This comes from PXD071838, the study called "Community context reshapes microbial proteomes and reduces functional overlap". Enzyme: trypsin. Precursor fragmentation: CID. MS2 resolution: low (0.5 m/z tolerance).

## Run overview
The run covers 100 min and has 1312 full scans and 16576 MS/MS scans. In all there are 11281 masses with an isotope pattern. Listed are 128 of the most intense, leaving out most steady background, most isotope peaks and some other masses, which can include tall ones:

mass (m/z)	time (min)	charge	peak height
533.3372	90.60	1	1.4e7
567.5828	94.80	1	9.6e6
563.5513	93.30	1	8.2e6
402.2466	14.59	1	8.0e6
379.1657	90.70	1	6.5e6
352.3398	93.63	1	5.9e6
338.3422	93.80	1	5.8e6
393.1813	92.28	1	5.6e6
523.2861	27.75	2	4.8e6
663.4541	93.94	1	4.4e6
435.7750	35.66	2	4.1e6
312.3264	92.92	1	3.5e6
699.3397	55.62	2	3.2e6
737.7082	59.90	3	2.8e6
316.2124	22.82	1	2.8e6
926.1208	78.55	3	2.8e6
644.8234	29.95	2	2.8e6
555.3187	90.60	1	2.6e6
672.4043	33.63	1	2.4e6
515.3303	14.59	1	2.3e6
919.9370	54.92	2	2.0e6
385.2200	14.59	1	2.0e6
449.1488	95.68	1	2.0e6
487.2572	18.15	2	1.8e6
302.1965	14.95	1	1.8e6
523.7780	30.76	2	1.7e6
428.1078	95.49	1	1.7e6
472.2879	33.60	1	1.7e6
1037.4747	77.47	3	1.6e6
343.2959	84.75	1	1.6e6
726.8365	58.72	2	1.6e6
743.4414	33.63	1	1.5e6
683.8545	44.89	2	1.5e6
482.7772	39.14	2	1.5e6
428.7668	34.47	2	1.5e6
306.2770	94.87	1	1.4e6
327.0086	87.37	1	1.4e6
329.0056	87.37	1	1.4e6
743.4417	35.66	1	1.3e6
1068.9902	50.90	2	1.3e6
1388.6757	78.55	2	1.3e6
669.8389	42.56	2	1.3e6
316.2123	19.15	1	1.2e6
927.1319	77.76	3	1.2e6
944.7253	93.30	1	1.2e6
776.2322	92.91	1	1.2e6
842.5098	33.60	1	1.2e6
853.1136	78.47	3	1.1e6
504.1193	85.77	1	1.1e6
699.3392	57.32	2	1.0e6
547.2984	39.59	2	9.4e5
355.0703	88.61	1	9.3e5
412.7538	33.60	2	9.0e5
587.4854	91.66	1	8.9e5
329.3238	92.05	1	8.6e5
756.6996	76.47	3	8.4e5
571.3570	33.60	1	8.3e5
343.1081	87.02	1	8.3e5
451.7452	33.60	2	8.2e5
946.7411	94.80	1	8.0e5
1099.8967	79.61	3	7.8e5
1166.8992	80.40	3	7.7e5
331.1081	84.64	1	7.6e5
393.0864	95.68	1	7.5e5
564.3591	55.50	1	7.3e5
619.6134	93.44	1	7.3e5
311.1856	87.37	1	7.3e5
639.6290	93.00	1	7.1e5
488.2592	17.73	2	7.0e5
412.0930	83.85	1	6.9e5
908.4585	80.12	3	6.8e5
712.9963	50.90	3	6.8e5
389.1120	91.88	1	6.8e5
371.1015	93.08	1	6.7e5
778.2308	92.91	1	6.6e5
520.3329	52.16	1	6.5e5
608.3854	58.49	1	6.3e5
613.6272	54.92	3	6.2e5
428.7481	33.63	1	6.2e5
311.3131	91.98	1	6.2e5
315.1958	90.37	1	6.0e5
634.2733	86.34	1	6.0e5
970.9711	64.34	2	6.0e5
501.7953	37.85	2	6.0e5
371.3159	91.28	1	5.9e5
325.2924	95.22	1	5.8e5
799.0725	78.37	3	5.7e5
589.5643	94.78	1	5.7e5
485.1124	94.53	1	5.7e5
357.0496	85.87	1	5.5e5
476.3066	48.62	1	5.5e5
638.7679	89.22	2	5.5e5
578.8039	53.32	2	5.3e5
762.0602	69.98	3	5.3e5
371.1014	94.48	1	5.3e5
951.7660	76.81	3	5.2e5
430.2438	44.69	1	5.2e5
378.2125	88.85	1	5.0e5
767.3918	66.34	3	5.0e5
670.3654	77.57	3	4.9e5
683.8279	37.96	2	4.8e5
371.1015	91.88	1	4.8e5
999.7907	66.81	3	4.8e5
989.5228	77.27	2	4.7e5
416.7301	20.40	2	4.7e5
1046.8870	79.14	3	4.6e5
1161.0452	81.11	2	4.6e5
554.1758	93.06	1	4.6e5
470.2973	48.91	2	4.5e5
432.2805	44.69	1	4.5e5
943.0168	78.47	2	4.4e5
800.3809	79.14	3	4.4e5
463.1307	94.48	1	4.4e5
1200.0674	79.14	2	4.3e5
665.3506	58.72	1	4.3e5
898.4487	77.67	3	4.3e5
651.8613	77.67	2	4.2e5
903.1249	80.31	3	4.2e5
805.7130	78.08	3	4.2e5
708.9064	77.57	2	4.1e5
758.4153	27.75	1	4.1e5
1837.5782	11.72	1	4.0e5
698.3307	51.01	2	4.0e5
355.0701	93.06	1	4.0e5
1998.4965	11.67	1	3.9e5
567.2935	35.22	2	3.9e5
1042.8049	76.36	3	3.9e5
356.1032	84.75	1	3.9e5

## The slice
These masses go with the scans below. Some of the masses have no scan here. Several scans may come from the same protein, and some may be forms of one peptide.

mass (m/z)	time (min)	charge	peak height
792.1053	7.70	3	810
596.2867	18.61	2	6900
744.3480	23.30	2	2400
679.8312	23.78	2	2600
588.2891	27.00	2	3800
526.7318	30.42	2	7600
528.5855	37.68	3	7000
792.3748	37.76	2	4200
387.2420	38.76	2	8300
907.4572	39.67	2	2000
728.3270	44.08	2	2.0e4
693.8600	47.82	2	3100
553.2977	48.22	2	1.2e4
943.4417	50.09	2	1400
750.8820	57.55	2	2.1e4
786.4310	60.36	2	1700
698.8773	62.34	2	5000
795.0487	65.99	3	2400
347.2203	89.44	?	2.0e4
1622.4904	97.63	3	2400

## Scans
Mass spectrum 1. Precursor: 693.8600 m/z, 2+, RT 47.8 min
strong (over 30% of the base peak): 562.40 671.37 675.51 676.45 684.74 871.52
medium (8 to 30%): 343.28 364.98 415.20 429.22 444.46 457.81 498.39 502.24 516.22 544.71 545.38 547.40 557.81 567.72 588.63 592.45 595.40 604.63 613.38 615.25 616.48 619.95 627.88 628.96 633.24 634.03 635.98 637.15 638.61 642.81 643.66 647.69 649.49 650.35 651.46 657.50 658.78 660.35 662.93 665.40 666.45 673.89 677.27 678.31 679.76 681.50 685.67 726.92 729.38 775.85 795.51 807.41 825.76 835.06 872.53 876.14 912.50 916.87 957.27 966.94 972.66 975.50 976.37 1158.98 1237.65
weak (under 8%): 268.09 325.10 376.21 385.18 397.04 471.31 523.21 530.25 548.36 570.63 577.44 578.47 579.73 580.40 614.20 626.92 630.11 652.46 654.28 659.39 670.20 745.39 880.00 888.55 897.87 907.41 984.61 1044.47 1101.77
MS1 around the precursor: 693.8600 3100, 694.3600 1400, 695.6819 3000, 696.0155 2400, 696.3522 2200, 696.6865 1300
Candidate peptides:
- LDADTPVISVDNK, probability 99%
Protein: Flotillin (SAMN02745229_00320, A0A1M5QHN4, Butyrivibrio fibrisolvens)
Labelled peaks: {"y3": 376.21, "b4": 415.20, "b5-H2O": 498.39, "b5": 516.22, "y5-NH3": 545.38, "y5": 562.40, "b6-H2O": 595.40, "b6": 613.38, "y6-H2O": 657.50, "y6": 675.51, "p-H2O++": 684.74, "y8": 871.52, "y8 iso1": 872.53, "b9": 912.50, "y9": 972.66}

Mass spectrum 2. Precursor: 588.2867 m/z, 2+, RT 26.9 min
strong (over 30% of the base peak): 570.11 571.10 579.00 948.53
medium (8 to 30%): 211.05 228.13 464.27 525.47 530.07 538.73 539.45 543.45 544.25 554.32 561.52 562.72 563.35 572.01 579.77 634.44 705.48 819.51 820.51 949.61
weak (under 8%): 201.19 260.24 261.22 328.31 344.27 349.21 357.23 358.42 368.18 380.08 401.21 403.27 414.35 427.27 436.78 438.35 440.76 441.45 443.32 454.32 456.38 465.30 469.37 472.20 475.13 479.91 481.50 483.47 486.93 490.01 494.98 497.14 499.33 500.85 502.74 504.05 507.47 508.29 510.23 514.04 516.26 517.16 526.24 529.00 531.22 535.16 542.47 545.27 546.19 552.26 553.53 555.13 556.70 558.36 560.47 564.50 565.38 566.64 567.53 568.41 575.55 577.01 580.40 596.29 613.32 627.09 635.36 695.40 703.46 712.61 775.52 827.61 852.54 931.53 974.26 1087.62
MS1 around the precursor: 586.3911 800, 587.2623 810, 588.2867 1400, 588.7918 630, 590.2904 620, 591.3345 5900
Candidate peptides:
- VQENAAVDMAK, probability 99%
Protein: Flotillin (SAMN02745229_00320, A0A1M5QHN4, Butyrivibrio fibrisolvens)
Labelled peaks: {"y2-NH3": 201.19, "b2-NH3": 211.05, "b2": 228.13, "y3": 349.21, "b3": 357.23, "a4": 443.32, "b4-NH3": 454.32, "y4": 464.27, "y4 iso1": 465.30, "y10-H2O++": 530.07, "y10++": 538.73, "y5": 563.35, "y5 iso1": 564.50, "p-H2O++": 579.00, "b6-NH3": 596.29, "b6": 613.32, "y6": 634.44, "y6 iso1": 635.36, "b7-NH3": 695.40, "y7": 705.48, "y8": 819.51, "y8 iso1": 820.51, "y9-NH3": 931.53, "y9": 948.53, "y9 iso1": 949.61}

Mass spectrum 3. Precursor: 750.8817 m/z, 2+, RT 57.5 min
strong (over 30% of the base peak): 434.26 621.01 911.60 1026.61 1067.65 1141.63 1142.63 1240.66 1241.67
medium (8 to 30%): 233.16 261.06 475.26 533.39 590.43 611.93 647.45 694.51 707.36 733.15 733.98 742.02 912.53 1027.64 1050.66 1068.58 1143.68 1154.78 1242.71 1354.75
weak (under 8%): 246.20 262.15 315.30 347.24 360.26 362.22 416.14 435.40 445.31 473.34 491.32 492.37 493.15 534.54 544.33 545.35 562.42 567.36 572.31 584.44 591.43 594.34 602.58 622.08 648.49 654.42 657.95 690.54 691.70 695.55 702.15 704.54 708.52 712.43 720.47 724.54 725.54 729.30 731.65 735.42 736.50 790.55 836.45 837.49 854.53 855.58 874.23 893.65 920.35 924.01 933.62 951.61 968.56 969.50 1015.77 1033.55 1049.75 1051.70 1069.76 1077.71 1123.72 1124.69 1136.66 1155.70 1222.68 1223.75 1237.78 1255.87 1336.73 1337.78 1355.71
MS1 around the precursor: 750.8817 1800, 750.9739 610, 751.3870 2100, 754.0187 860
Candidate peptides:
- LFVDDYTNVSTVK, probability 99%
Protein: Oligopeptide transport system permease protein (SAMN02745229_00302, A0A1M5QH15, Butyrivibrio fibrisolvens)
Labelled peaks: {"a2": 233.16, "y2": 246.20, "b2": 261.06, "y3": 347.24, "b3": 360.26, "y4": 434.26, "y4 iso1": 435.40, "b4": 475.26, "y5": 533.39, "y5 iso1": 534.54, "b5-H2O": 572.31, "b5": 590.43, "b5 iso1": 591.43, "y11-H2O++": 611.93, "y11++": 621.01, "y6": 647.45, "y6 iso1": 648.49, "y12++": 694.51, "b6-H2O": 735.42, "p-H2O++": 742.02, "b7-H2O": 836.45, "b7": 854.53, "y8-H2O": 893.65, "y8": 911.60, "b8": 968.56, "y9": 1026.61, "y9 iso1": 1027.64, "b9-NH3": 1050.66, "b9-NH3 iso1": 1051.70, "b9": 1067.65, "b9 iso1": 1068.58, "b10-H2O": 1136.66, "y10": 1141.63, "y10 iso1": 1142.63, "b10": 1154.78, "b10 iso1": 1155.70, "y11-H2O": 1222.68, "b11-H2O": 1237.78, "y11": 1240.66, "y11 iso1": 1241.67, "b12-H2O": 1336.73, "b12-NH3": 1337.78, "b12": 1354.75, "b12 iso1": 1355.71}

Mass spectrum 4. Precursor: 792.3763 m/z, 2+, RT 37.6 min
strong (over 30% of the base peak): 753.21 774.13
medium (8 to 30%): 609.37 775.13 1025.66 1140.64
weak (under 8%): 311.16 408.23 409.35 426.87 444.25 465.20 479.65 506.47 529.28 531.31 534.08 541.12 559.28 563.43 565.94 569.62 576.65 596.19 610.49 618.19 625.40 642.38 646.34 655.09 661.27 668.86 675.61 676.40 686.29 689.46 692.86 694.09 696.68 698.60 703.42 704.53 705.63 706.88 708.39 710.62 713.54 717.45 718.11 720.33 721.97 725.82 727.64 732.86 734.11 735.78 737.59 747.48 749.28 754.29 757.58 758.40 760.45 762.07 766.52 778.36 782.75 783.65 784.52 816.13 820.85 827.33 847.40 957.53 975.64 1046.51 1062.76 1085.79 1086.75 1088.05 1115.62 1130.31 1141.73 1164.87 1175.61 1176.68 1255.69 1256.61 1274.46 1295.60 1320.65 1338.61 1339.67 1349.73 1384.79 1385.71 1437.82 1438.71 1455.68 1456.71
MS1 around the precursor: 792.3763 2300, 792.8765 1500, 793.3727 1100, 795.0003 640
Candidate peptides:
- KAEDDSETVAEYVK, probability 99%
Protein: Oligopeptide transport system permease protein (SAMN02745229_00302, A0A1M5QH15, Butyrivibrio fibrisolvens)
Labelled peaks: {"b3-H2O": 311.16, "y3": 409.35, "b4": 444.25, "a5": 531.31, "b5": 559.28, "y5": 609.37, "y5 iso1": 610.49, "b6": 646.34, "y6": 708.39, "b9-H2O": 957.53, "b9": 975.64, "y9": 1025.66, "b10": 1046.51, "y10": 1140.64, "y10 iso1": 1141.73, "b11": 1175.61, "b11 iso1": 1176.68, "y11": 1255.69, "b12-H2O": 1320.65, "b12": 1338.61, "y12": 1384.79, "y13-NH3": 1438.71, "y13": 1455.68, "y13 iso1": 1456.71}

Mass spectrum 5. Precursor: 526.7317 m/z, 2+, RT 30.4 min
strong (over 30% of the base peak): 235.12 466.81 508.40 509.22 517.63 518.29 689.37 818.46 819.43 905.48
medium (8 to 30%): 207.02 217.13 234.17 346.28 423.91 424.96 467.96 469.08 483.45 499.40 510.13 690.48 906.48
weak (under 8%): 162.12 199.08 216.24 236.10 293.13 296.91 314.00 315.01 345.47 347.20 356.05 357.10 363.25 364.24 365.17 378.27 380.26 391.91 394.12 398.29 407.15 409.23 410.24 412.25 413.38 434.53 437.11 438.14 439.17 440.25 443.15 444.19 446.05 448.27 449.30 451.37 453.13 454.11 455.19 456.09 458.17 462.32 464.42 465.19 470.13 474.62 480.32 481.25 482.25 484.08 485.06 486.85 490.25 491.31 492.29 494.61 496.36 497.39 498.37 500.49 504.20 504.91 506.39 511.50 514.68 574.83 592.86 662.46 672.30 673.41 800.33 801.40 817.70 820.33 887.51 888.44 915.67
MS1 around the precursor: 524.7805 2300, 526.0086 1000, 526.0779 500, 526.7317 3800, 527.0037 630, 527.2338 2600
Candidate peptides:
- FSEYYESK, probability 99%
Protein: Oligopeptide transport system permease protein (SAMN02745229_00302, A0A1M5QH15, Butyrivibrio fibrisolvens)
Labelled peaks: {"y2-H2O": 216.24, "b2-H2O or y2-NH3": 217.13, "y2": 234.17, "b2": 235.12, "y3-NH3 or b3-H2O": 346.28, "y3": 363.25, "b3": 364.24, "a4": 499.40, "b4-H2O or y4-NH3": 509.22, "p-H2O++": 517.63, "y5": 689.37, "y5 iso1": 690.48, "y6": 818.46, "y7-H2O": 887.51, "y7": 905.48, "b7": 906.48}

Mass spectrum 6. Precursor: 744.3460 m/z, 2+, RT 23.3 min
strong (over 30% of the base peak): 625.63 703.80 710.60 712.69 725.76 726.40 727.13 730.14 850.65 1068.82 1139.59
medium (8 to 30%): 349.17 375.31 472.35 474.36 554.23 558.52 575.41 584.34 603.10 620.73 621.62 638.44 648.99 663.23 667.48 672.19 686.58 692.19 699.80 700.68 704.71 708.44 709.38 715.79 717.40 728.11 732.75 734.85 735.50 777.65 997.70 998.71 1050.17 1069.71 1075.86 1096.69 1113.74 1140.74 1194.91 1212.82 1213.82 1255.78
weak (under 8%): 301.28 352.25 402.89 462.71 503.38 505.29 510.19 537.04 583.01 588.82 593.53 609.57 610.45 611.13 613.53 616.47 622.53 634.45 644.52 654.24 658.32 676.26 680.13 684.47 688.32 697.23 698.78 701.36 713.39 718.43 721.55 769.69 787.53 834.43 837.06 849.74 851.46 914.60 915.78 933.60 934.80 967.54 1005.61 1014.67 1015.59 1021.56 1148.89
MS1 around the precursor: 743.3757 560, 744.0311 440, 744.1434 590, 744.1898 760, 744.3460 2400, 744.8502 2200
Candidate peptides:
- YGQAAM(ox)TQM(ox)VVEK, probability 99%
Protein: Flotillin (SAMN02745229_00320, A0A1M5QHN4, Butyrivibrio fibrisolvens)
Labelled peaks: {"b3": 349.17, "y3": 375.31, "y4 or b5-NH3": 474.36, "y5": 621.62, "y5 iso1": 622.53, "y11-H2O++": 625.63, "y11++": 634.45, "b6": 638.44, "y12++": 663.23, "b7-H2O": 721.55, "p-H2O++": 735.50, "y7": 850.65, "y7 iso1": 851.46, "y8": 997.70, "y8 iso1": 998.71, "b9": 1014.67, "y9": 1068.82, "y9 iso1": 1069.71, "b10-NH3": 1096.69, "b10": 1113.74, "y10": 1139.59, "y10 iso1": 1140.74, "b11": 1212.82}

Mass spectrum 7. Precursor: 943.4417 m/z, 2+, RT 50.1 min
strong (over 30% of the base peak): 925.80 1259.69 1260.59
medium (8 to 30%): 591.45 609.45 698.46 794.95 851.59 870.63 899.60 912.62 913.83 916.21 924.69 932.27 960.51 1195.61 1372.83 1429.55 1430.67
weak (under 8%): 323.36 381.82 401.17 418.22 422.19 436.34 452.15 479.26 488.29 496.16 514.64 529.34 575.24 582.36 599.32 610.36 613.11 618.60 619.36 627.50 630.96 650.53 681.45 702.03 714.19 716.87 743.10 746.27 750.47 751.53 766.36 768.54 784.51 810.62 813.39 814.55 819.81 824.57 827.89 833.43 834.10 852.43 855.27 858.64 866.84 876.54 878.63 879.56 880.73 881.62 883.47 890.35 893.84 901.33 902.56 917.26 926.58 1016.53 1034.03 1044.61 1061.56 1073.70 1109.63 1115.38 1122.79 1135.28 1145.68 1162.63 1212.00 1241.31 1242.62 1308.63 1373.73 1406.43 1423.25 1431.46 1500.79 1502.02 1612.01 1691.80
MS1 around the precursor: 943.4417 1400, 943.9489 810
Candidate peptides:
- AIGGSAGLPTTFDM(ox)ESTSK, probability 99%
Protein: Oligopeptide transport system permease protein (SAMN02745229_00302, A0A1M5QH15, Butyrivibrio fibrisolvens)
Labelled peaks: {"b8-H2O": 609.45, "b8-H2O iso1": 610.36, "b8": 627.50, "y6-NH3": 681.45, "y6": 698.46, "y7": 813.39, "y17++": 851.59, "y8": 960.51, "y9-NH3": 1044.61, "y9": 1061.56, "b12": 1073.70, "y10-NH3": 1145.68, "y10": 1162.63, "y11-NH3": 1242.62, "y11": 1259.69, "y11 iso1": 1260.59, "y12": 1372.83, "y12 iso1": 1373.73, "y14": 1500.79}

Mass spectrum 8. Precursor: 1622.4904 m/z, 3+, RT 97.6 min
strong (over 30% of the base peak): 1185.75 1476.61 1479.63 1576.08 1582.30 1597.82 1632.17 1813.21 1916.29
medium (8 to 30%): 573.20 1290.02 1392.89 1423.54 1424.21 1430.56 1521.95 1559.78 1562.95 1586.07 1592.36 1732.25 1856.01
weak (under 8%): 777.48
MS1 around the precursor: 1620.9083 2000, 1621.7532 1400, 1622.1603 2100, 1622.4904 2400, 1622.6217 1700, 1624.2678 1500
Candidate peptides: no reliable match

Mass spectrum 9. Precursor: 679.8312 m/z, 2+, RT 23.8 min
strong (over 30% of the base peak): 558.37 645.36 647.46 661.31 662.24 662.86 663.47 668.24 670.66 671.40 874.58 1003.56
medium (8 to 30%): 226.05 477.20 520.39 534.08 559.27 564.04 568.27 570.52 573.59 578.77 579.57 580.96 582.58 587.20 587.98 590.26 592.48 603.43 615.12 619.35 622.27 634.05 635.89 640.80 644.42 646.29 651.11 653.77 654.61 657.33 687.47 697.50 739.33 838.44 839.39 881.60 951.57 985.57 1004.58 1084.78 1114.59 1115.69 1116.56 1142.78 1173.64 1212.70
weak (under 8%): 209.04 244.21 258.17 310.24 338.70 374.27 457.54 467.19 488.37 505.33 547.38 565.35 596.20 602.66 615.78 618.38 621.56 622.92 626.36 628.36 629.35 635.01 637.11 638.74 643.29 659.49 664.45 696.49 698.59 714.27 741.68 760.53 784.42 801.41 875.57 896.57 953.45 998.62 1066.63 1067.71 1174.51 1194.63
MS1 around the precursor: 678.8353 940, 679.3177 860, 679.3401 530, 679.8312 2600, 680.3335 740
Candidate peptides:
- GQGIENDSPSVQK, probability 99%
Protein: Membrane protein involved in the export of O-antigen and teichoic acid (SAMN02745229_02914, A0A1M6A8L3, Butyrivibrio fibrisolvens)
Labelled peaks: {"b3-NH3": 226.05, "y2-NH3": 258.17, "y3": 374.27, "b5-H2O": 467.19, "y5": 558.37, "y5 iso1": 559.27, "y6-NH3": 628.36, "y6": 645.36, "y6 iso1": 646.29, "p-H2O++": 670.66, "b7-H2O": 696.49, "b7": 714.27, "y7": 760.53, "b8-NH3": 784.42, "b8": 801.41, "y8": 874.58, "y8 iso1": 875.57, "b10": 985.57, "y9": 1003.56, "y9 iso1": 1004.58, "b11-H2O": 1066.63, "y10": 1116.56, "y11": 1173.64, "y11 iso1": 1174.51, "b12-H2O": 1194.63, "b12": 1212.70}

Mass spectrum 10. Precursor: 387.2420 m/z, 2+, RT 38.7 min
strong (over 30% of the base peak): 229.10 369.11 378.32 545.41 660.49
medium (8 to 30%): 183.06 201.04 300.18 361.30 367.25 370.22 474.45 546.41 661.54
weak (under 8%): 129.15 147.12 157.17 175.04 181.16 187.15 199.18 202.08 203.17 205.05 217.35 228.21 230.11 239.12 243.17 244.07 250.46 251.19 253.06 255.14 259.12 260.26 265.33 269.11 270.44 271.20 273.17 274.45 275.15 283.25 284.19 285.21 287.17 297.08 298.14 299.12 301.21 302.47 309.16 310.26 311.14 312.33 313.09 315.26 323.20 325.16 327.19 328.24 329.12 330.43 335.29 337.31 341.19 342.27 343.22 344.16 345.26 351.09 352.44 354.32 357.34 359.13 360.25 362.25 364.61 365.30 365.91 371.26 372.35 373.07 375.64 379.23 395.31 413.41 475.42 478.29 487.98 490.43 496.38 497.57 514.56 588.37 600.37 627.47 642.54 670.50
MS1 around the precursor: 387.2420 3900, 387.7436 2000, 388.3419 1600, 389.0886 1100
Candidate peptides:
- LDAITIK, probability 98%
Protein: Oligopeptide transport system permease protein (SAMN02745229_00302, A0A1M5QH15, Butyrivibrio fibrisolvens)
Labelled peaks: {"a2": 201.04, "b2": 229.10, "y2-NH3": 243.17, "y2": 260.26, "b3": 300.18, "y3": 361.30, "y3 iso1": 362.25, "p-H2O++": 378.32, "b4": 413.41, "y4": 474.45, "y4 iso1": 475.42, "b5-H2O": 496.38, "y5": 545.41, "y5 iso1": 546.41, "y6": 660.49, "y6 iso1": 661.54}

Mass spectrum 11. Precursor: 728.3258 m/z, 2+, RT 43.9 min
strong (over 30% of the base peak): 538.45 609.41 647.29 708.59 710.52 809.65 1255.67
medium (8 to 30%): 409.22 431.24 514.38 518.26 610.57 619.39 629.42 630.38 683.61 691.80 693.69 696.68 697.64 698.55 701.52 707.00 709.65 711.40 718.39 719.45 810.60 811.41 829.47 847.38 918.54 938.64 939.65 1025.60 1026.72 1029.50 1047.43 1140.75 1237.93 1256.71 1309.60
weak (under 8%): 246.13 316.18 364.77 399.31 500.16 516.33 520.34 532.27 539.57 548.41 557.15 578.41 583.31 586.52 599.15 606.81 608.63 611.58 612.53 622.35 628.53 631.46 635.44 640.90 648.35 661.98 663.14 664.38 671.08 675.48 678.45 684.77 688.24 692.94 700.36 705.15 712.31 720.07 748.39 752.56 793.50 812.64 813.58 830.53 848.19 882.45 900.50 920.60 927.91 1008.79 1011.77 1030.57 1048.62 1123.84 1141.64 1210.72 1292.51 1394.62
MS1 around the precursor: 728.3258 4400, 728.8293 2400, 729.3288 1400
Relative to scan 4, the neutral mass is about 128.10 Da lighter. The peaks in common include that scan's y3, y5, y6, y9, y10 and y11. Shifted by that mass: that scan's b4 to 316.18 (b3 here), b5 to 431.24 (b4 here), b6 to 518.26 (b5 here), b9 to 847.38 (b8 here), b10 to 918.54 (b9 here).
Candidate peptides:
- AEDDSETVAEYVK, probability 99%
Protein: Oligopeptide transport system permease protein (SAMN02745229_00302, A0A1M5QH15, Butyrivibrio fibrisolvens)
Labelled peaks: {"b3": 316.18, "y3": 409.22, "b4": 431.24, "b5-H2O": 500.16, "b5": 518.26, "y4-H2O": 520.34, "y4": 538.45, "y4 iso1": 539.57, "y5": 609.41, "y5 iso1": 610.57, "y11-H2O++ or a6": 619.39, "b6-H2O": 629.42, "b6-H2O iso1": 630.38, "b6": 647.29, "b6 iso1": 648.35, "y6": 708.59, "p-H2O++": 719.45, "b7": 748.39, "y7": 809.65, "y7 iso1": 810.60, "b8-H2O": 829.47, "b8-H2O iso1": 830.53, "b8": 847.38, "b8 iso1": 848.19, "b9-H2O": 900.50, "b9": 918.54, "y8-H2O": 920.60, "y8": 938.64, "y8 iso1": 939.65, "y9": 1025.60, "y9 iso1": 1026.72, "b10-H2O": 1029.50, "b10-H2O iso1": 1030.57, "b10": 1047.43, "b10 iso1": 1048.62, "y10": 1140.75, "y10 iso1": 1141.64, "b11": 1210.72, "y11": 1255.67, "y11 iso1": 1256.71, "b12": 1309.60}

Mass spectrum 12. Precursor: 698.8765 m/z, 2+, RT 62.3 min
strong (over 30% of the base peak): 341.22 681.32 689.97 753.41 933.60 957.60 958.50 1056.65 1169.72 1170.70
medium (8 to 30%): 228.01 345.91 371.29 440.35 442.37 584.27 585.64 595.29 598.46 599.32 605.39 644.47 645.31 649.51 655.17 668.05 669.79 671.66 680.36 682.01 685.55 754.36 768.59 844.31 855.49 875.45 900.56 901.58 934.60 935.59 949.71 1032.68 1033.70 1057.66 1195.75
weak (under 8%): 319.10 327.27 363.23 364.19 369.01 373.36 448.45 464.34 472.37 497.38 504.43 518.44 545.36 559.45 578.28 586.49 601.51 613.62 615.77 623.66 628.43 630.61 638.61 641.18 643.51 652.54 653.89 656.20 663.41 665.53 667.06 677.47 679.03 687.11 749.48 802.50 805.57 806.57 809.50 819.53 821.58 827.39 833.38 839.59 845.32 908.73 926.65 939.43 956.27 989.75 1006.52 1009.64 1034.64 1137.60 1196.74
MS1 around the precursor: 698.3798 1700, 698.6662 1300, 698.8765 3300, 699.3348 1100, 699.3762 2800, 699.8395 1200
Candidate peptides:
- VQLVGFGTFETAK, probability 99%
Protein: DNA-binding protein HU-beta (SAMN02745229_01240, A0A1M5X2V6, Butyrivibrio fibrisolvens)
Labelled peaks: {"b3": 341.22, "b4": 440.35, "y4": 448.45, "b5": 497.38, "y11++": 585.64, "y5": 595.29, "b6": 644.47, "b6 iso1": 645.31, "y12++": 649.51, "p-H2O++": 689.97, "y7": 753.41, "y7 iso1": 754.36, "b8": 802.50, "y8": 900.56, "y8 iso1": 901.58, "b9": 949.71, "y9": 957.60, "y9 iso1": 958.50, "y10": 1056.65, "y10 iso1": 1057.66, "y11": 1169.72, "y11 iso1": 1170.70}

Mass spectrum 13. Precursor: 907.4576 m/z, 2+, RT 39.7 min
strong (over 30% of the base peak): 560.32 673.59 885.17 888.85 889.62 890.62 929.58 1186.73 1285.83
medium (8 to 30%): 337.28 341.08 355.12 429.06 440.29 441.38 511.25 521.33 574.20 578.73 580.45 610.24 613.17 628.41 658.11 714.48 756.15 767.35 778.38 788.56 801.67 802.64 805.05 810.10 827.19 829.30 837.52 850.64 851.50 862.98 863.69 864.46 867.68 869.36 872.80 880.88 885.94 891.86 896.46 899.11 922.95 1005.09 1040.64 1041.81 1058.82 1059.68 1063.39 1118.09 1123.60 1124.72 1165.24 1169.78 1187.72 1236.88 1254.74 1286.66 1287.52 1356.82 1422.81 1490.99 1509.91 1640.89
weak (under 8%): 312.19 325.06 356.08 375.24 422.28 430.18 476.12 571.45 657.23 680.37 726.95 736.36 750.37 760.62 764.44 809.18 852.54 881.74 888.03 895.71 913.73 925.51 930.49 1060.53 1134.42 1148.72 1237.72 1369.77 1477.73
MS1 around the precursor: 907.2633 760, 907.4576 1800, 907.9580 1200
Candidate peptides:
- EQEAAVQEQQLNASIR, probability 99%
Protein: Flotillin (SAMN02745229_00320, A0A1M5QHN4, Butyrivibrio fibrisolvens)
Labelled peaks: {"y3": 375.24, "b4-H2O": 440.29, "b5-H2O": 511.25, "y5": 560.32, "b6-H2O": 610.24, "b6": 628.41, "y6": 673.59, "y13++": 714.48, "y7": 801.67, "y8": 929.58, "y8 iso1": 930.49, "y9-H2O": 1040.64, "y9": 1058.82, "b10-H2O": 1123.60, "y10-NH3": 1169.78, "y10": 1186.73, "y10 iso1": 1187.72, "b11": 1254.74, "y11": 1285.83, "y11 iso1": 1286.66, "y12": 1356.82, "b13-NH3": 1422.81}

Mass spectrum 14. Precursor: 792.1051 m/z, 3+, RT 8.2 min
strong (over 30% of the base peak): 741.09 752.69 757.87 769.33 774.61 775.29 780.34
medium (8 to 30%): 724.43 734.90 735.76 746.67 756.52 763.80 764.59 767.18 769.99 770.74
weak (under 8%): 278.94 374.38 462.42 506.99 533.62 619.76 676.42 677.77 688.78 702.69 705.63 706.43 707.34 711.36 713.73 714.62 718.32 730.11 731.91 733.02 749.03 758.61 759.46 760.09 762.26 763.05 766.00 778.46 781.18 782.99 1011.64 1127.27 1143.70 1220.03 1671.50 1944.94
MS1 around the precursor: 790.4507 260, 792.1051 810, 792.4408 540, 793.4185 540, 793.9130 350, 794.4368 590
Candidate peptides: none found

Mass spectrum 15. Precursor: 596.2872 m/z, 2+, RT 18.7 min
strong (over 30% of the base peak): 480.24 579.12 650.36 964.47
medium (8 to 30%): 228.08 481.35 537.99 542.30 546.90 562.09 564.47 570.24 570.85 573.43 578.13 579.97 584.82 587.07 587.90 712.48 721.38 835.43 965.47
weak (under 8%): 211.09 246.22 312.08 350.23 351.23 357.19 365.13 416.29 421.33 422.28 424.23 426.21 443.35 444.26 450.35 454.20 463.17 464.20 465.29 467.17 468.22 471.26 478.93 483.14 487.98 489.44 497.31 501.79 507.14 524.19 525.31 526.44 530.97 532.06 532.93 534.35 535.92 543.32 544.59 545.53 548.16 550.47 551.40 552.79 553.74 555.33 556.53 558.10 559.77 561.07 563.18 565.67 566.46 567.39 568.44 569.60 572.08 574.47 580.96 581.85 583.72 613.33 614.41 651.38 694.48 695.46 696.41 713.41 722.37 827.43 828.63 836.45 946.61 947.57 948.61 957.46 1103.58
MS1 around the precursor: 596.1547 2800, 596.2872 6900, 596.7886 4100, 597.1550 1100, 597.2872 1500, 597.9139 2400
Against scan 2, the neutral mass is about 16.00 Da heavier. Recurring here: that scan's b2, b3 and b6. Moved by the same mass: scan 2's y3 to 365.13, y4 to 480.24, y5 to 579.12, y6 to 650.36, y7 to 721.38.
Candidate peptides:
- VQENAAVDM(ox)AK, probability 99%
Protein: Flotillin (SAMN02745229_00320, A0A1M5QHN4, Butyrivibrio fibrisolvens)
Labelled peaks: {"b2-NH3": 211.09, "b2": 228.08, "b3": 357.19, "y3": 365.13, "b4-NH3": 454.20, "b4": 471.26, "y4": 480.24, "y4 iso1": 481.35, "b5-H2O": 524.19, "b5-NH3": 525.31, "b5-NH3 iso1": 526.44, "y10-H2O++": 537.99, "b5": 542.30, "b5 iso1": 543.32, "y10++": 546.90, "y5": 579.12, "y5 iso1": 579.97, "p-H2O++": 587.07, "b6": 613.33, "b6 iso1": 614.41, "y6": 650.36, "y6 iso1": 651.38, "b7-NH3": 695.46, "b7-NH3 iso1": 696.41, "b7": 712.48, "b7 iso1": 713.41, "y7": 721.38, "y7 iso1": 722.37, "b8": 827.43, "y8": 835.43, "y8 iso1": 836.45, "y9": 964.47, "y9 iso1": 965.47}

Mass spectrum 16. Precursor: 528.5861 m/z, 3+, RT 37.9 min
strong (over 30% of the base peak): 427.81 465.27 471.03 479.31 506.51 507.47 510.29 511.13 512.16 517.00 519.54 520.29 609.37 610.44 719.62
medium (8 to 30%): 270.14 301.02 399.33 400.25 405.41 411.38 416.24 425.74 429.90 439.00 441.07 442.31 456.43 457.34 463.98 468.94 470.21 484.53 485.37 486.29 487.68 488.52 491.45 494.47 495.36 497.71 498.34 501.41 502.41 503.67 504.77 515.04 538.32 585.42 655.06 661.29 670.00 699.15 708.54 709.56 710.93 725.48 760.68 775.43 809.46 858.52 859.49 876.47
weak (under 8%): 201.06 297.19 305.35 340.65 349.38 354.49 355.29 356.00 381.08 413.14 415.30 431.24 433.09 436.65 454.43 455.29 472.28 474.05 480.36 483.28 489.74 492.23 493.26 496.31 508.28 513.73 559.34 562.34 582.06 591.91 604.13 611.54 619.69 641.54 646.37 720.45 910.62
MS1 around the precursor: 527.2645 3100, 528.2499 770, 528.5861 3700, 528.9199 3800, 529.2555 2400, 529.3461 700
Same neutral mass as scan 4, at another charge and at about the same time. The peaks in common include scan 4's b5, b6, y5 and y6.
Candidate peptides:
- KAEDDSETVAEYVK, probability 99%
Protein: Oligopeptide transport system permease protein (SAMN02745229_00302, A0A1M5QH15, Butyrivibrio fibrisolvens)
Labelled peaks: {"y7++": 405.41, "b8++": 439.00, "y8++": 470.21, "b9-H2O++": 479.31, "b9++": 488.52, "y4": 538.32, "b5": 559.34, "y5": 609.37, "y5 iso1": 610.44, "b6": 646.37, "b12++": 670.00, "y6": 708.54, "y6 iso1": 709.56, "b13++": 719.62, "b7": 775.43, "y7": 809.46, "b8": 876.47}

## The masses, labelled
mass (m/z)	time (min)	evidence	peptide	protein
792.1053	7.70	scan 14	not assigned	-
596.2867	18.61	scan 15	VQENAAVDM(ox)AK	Flotillin (A0A1M5QHN4)
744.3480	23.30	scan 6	YGQAAM(ox)TQM(ox)VVEK	Flotillin (A0A1M5QHN4)
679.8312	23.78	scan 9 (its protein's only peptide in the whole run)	GQGIENDSPSVQK	Membrane protein involved in the export of O-antigen and teichoic acid (A0A1M6A8L3) (rests on one peptide)
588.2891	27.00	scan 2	VQENAAVDMAK	Flotillin (A0A1M5QHN4)
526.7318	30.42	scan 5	FSEYYESK	Oligopeptide transport system permease protein (A0A1M5QH15)
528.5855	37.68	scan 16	KAEDDSETVAEYVK	Oligopeptide transport system permease protein (A0A1M5QH15)
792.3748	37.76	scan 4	KAEDDSETVAEYVK	Oligopeptide transport system permease protein (A0A1M5QH15)
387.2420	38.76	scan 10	LDAITIK	Oligopeptide transport system permease protein (A0A1M5QH15)
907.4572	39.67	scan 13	EQEAAVQEQQLNASIR	Flotillin (A0A1M5QHN4)
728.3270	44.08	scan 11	AEDDSETVAEYVK	Oligopeptide transport system permease protein (A0A1M5QH15)
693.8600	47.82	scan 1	LDADTPVISVDNK	Flotillin (A0A1M5QHN4)
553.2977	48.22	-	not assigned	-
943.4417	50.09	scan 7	AIGGSAGLPTTFDM(ox)ESTSK	Oligopeptide transport system permease protein (A0A1M5QH15)
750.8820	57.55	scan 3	LFVDDYTNVSTVK	Oligopeptide transport system permease protein (A0A1M5QH15)
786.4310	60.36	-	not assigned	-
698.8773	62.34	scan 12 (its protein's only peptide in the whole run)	VQLVGFGTFETAK	DNA-binding protein HU-beta (A0A1M5X2V6) (rests on one peptide)
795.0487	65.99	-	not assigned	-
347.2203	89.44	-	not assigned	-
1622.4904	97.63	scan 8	not assigned	-

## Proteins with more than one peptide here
- Scans 1, 2, 6, 13 and 15: 4 peptides of Flotillin (SAMN02745229_00320, A0A1M5QHN4, Butyrivibrio fibrisolvens). These scans cover residues 152-162, 291-306, 399-411 and 486-498 of its 499 residues.
- Scans 3, 4, 5, 7, 10, 11 and 16: 6 peptides of Oligopeptide transport system permease protein (SAMN02745229_00302, A0A1M5QH15, Butyrivibrio fibrisolvens). These scans cover residues 97-110, 112-119, 126-132, 292-304 and 368-386 of its 526 residues.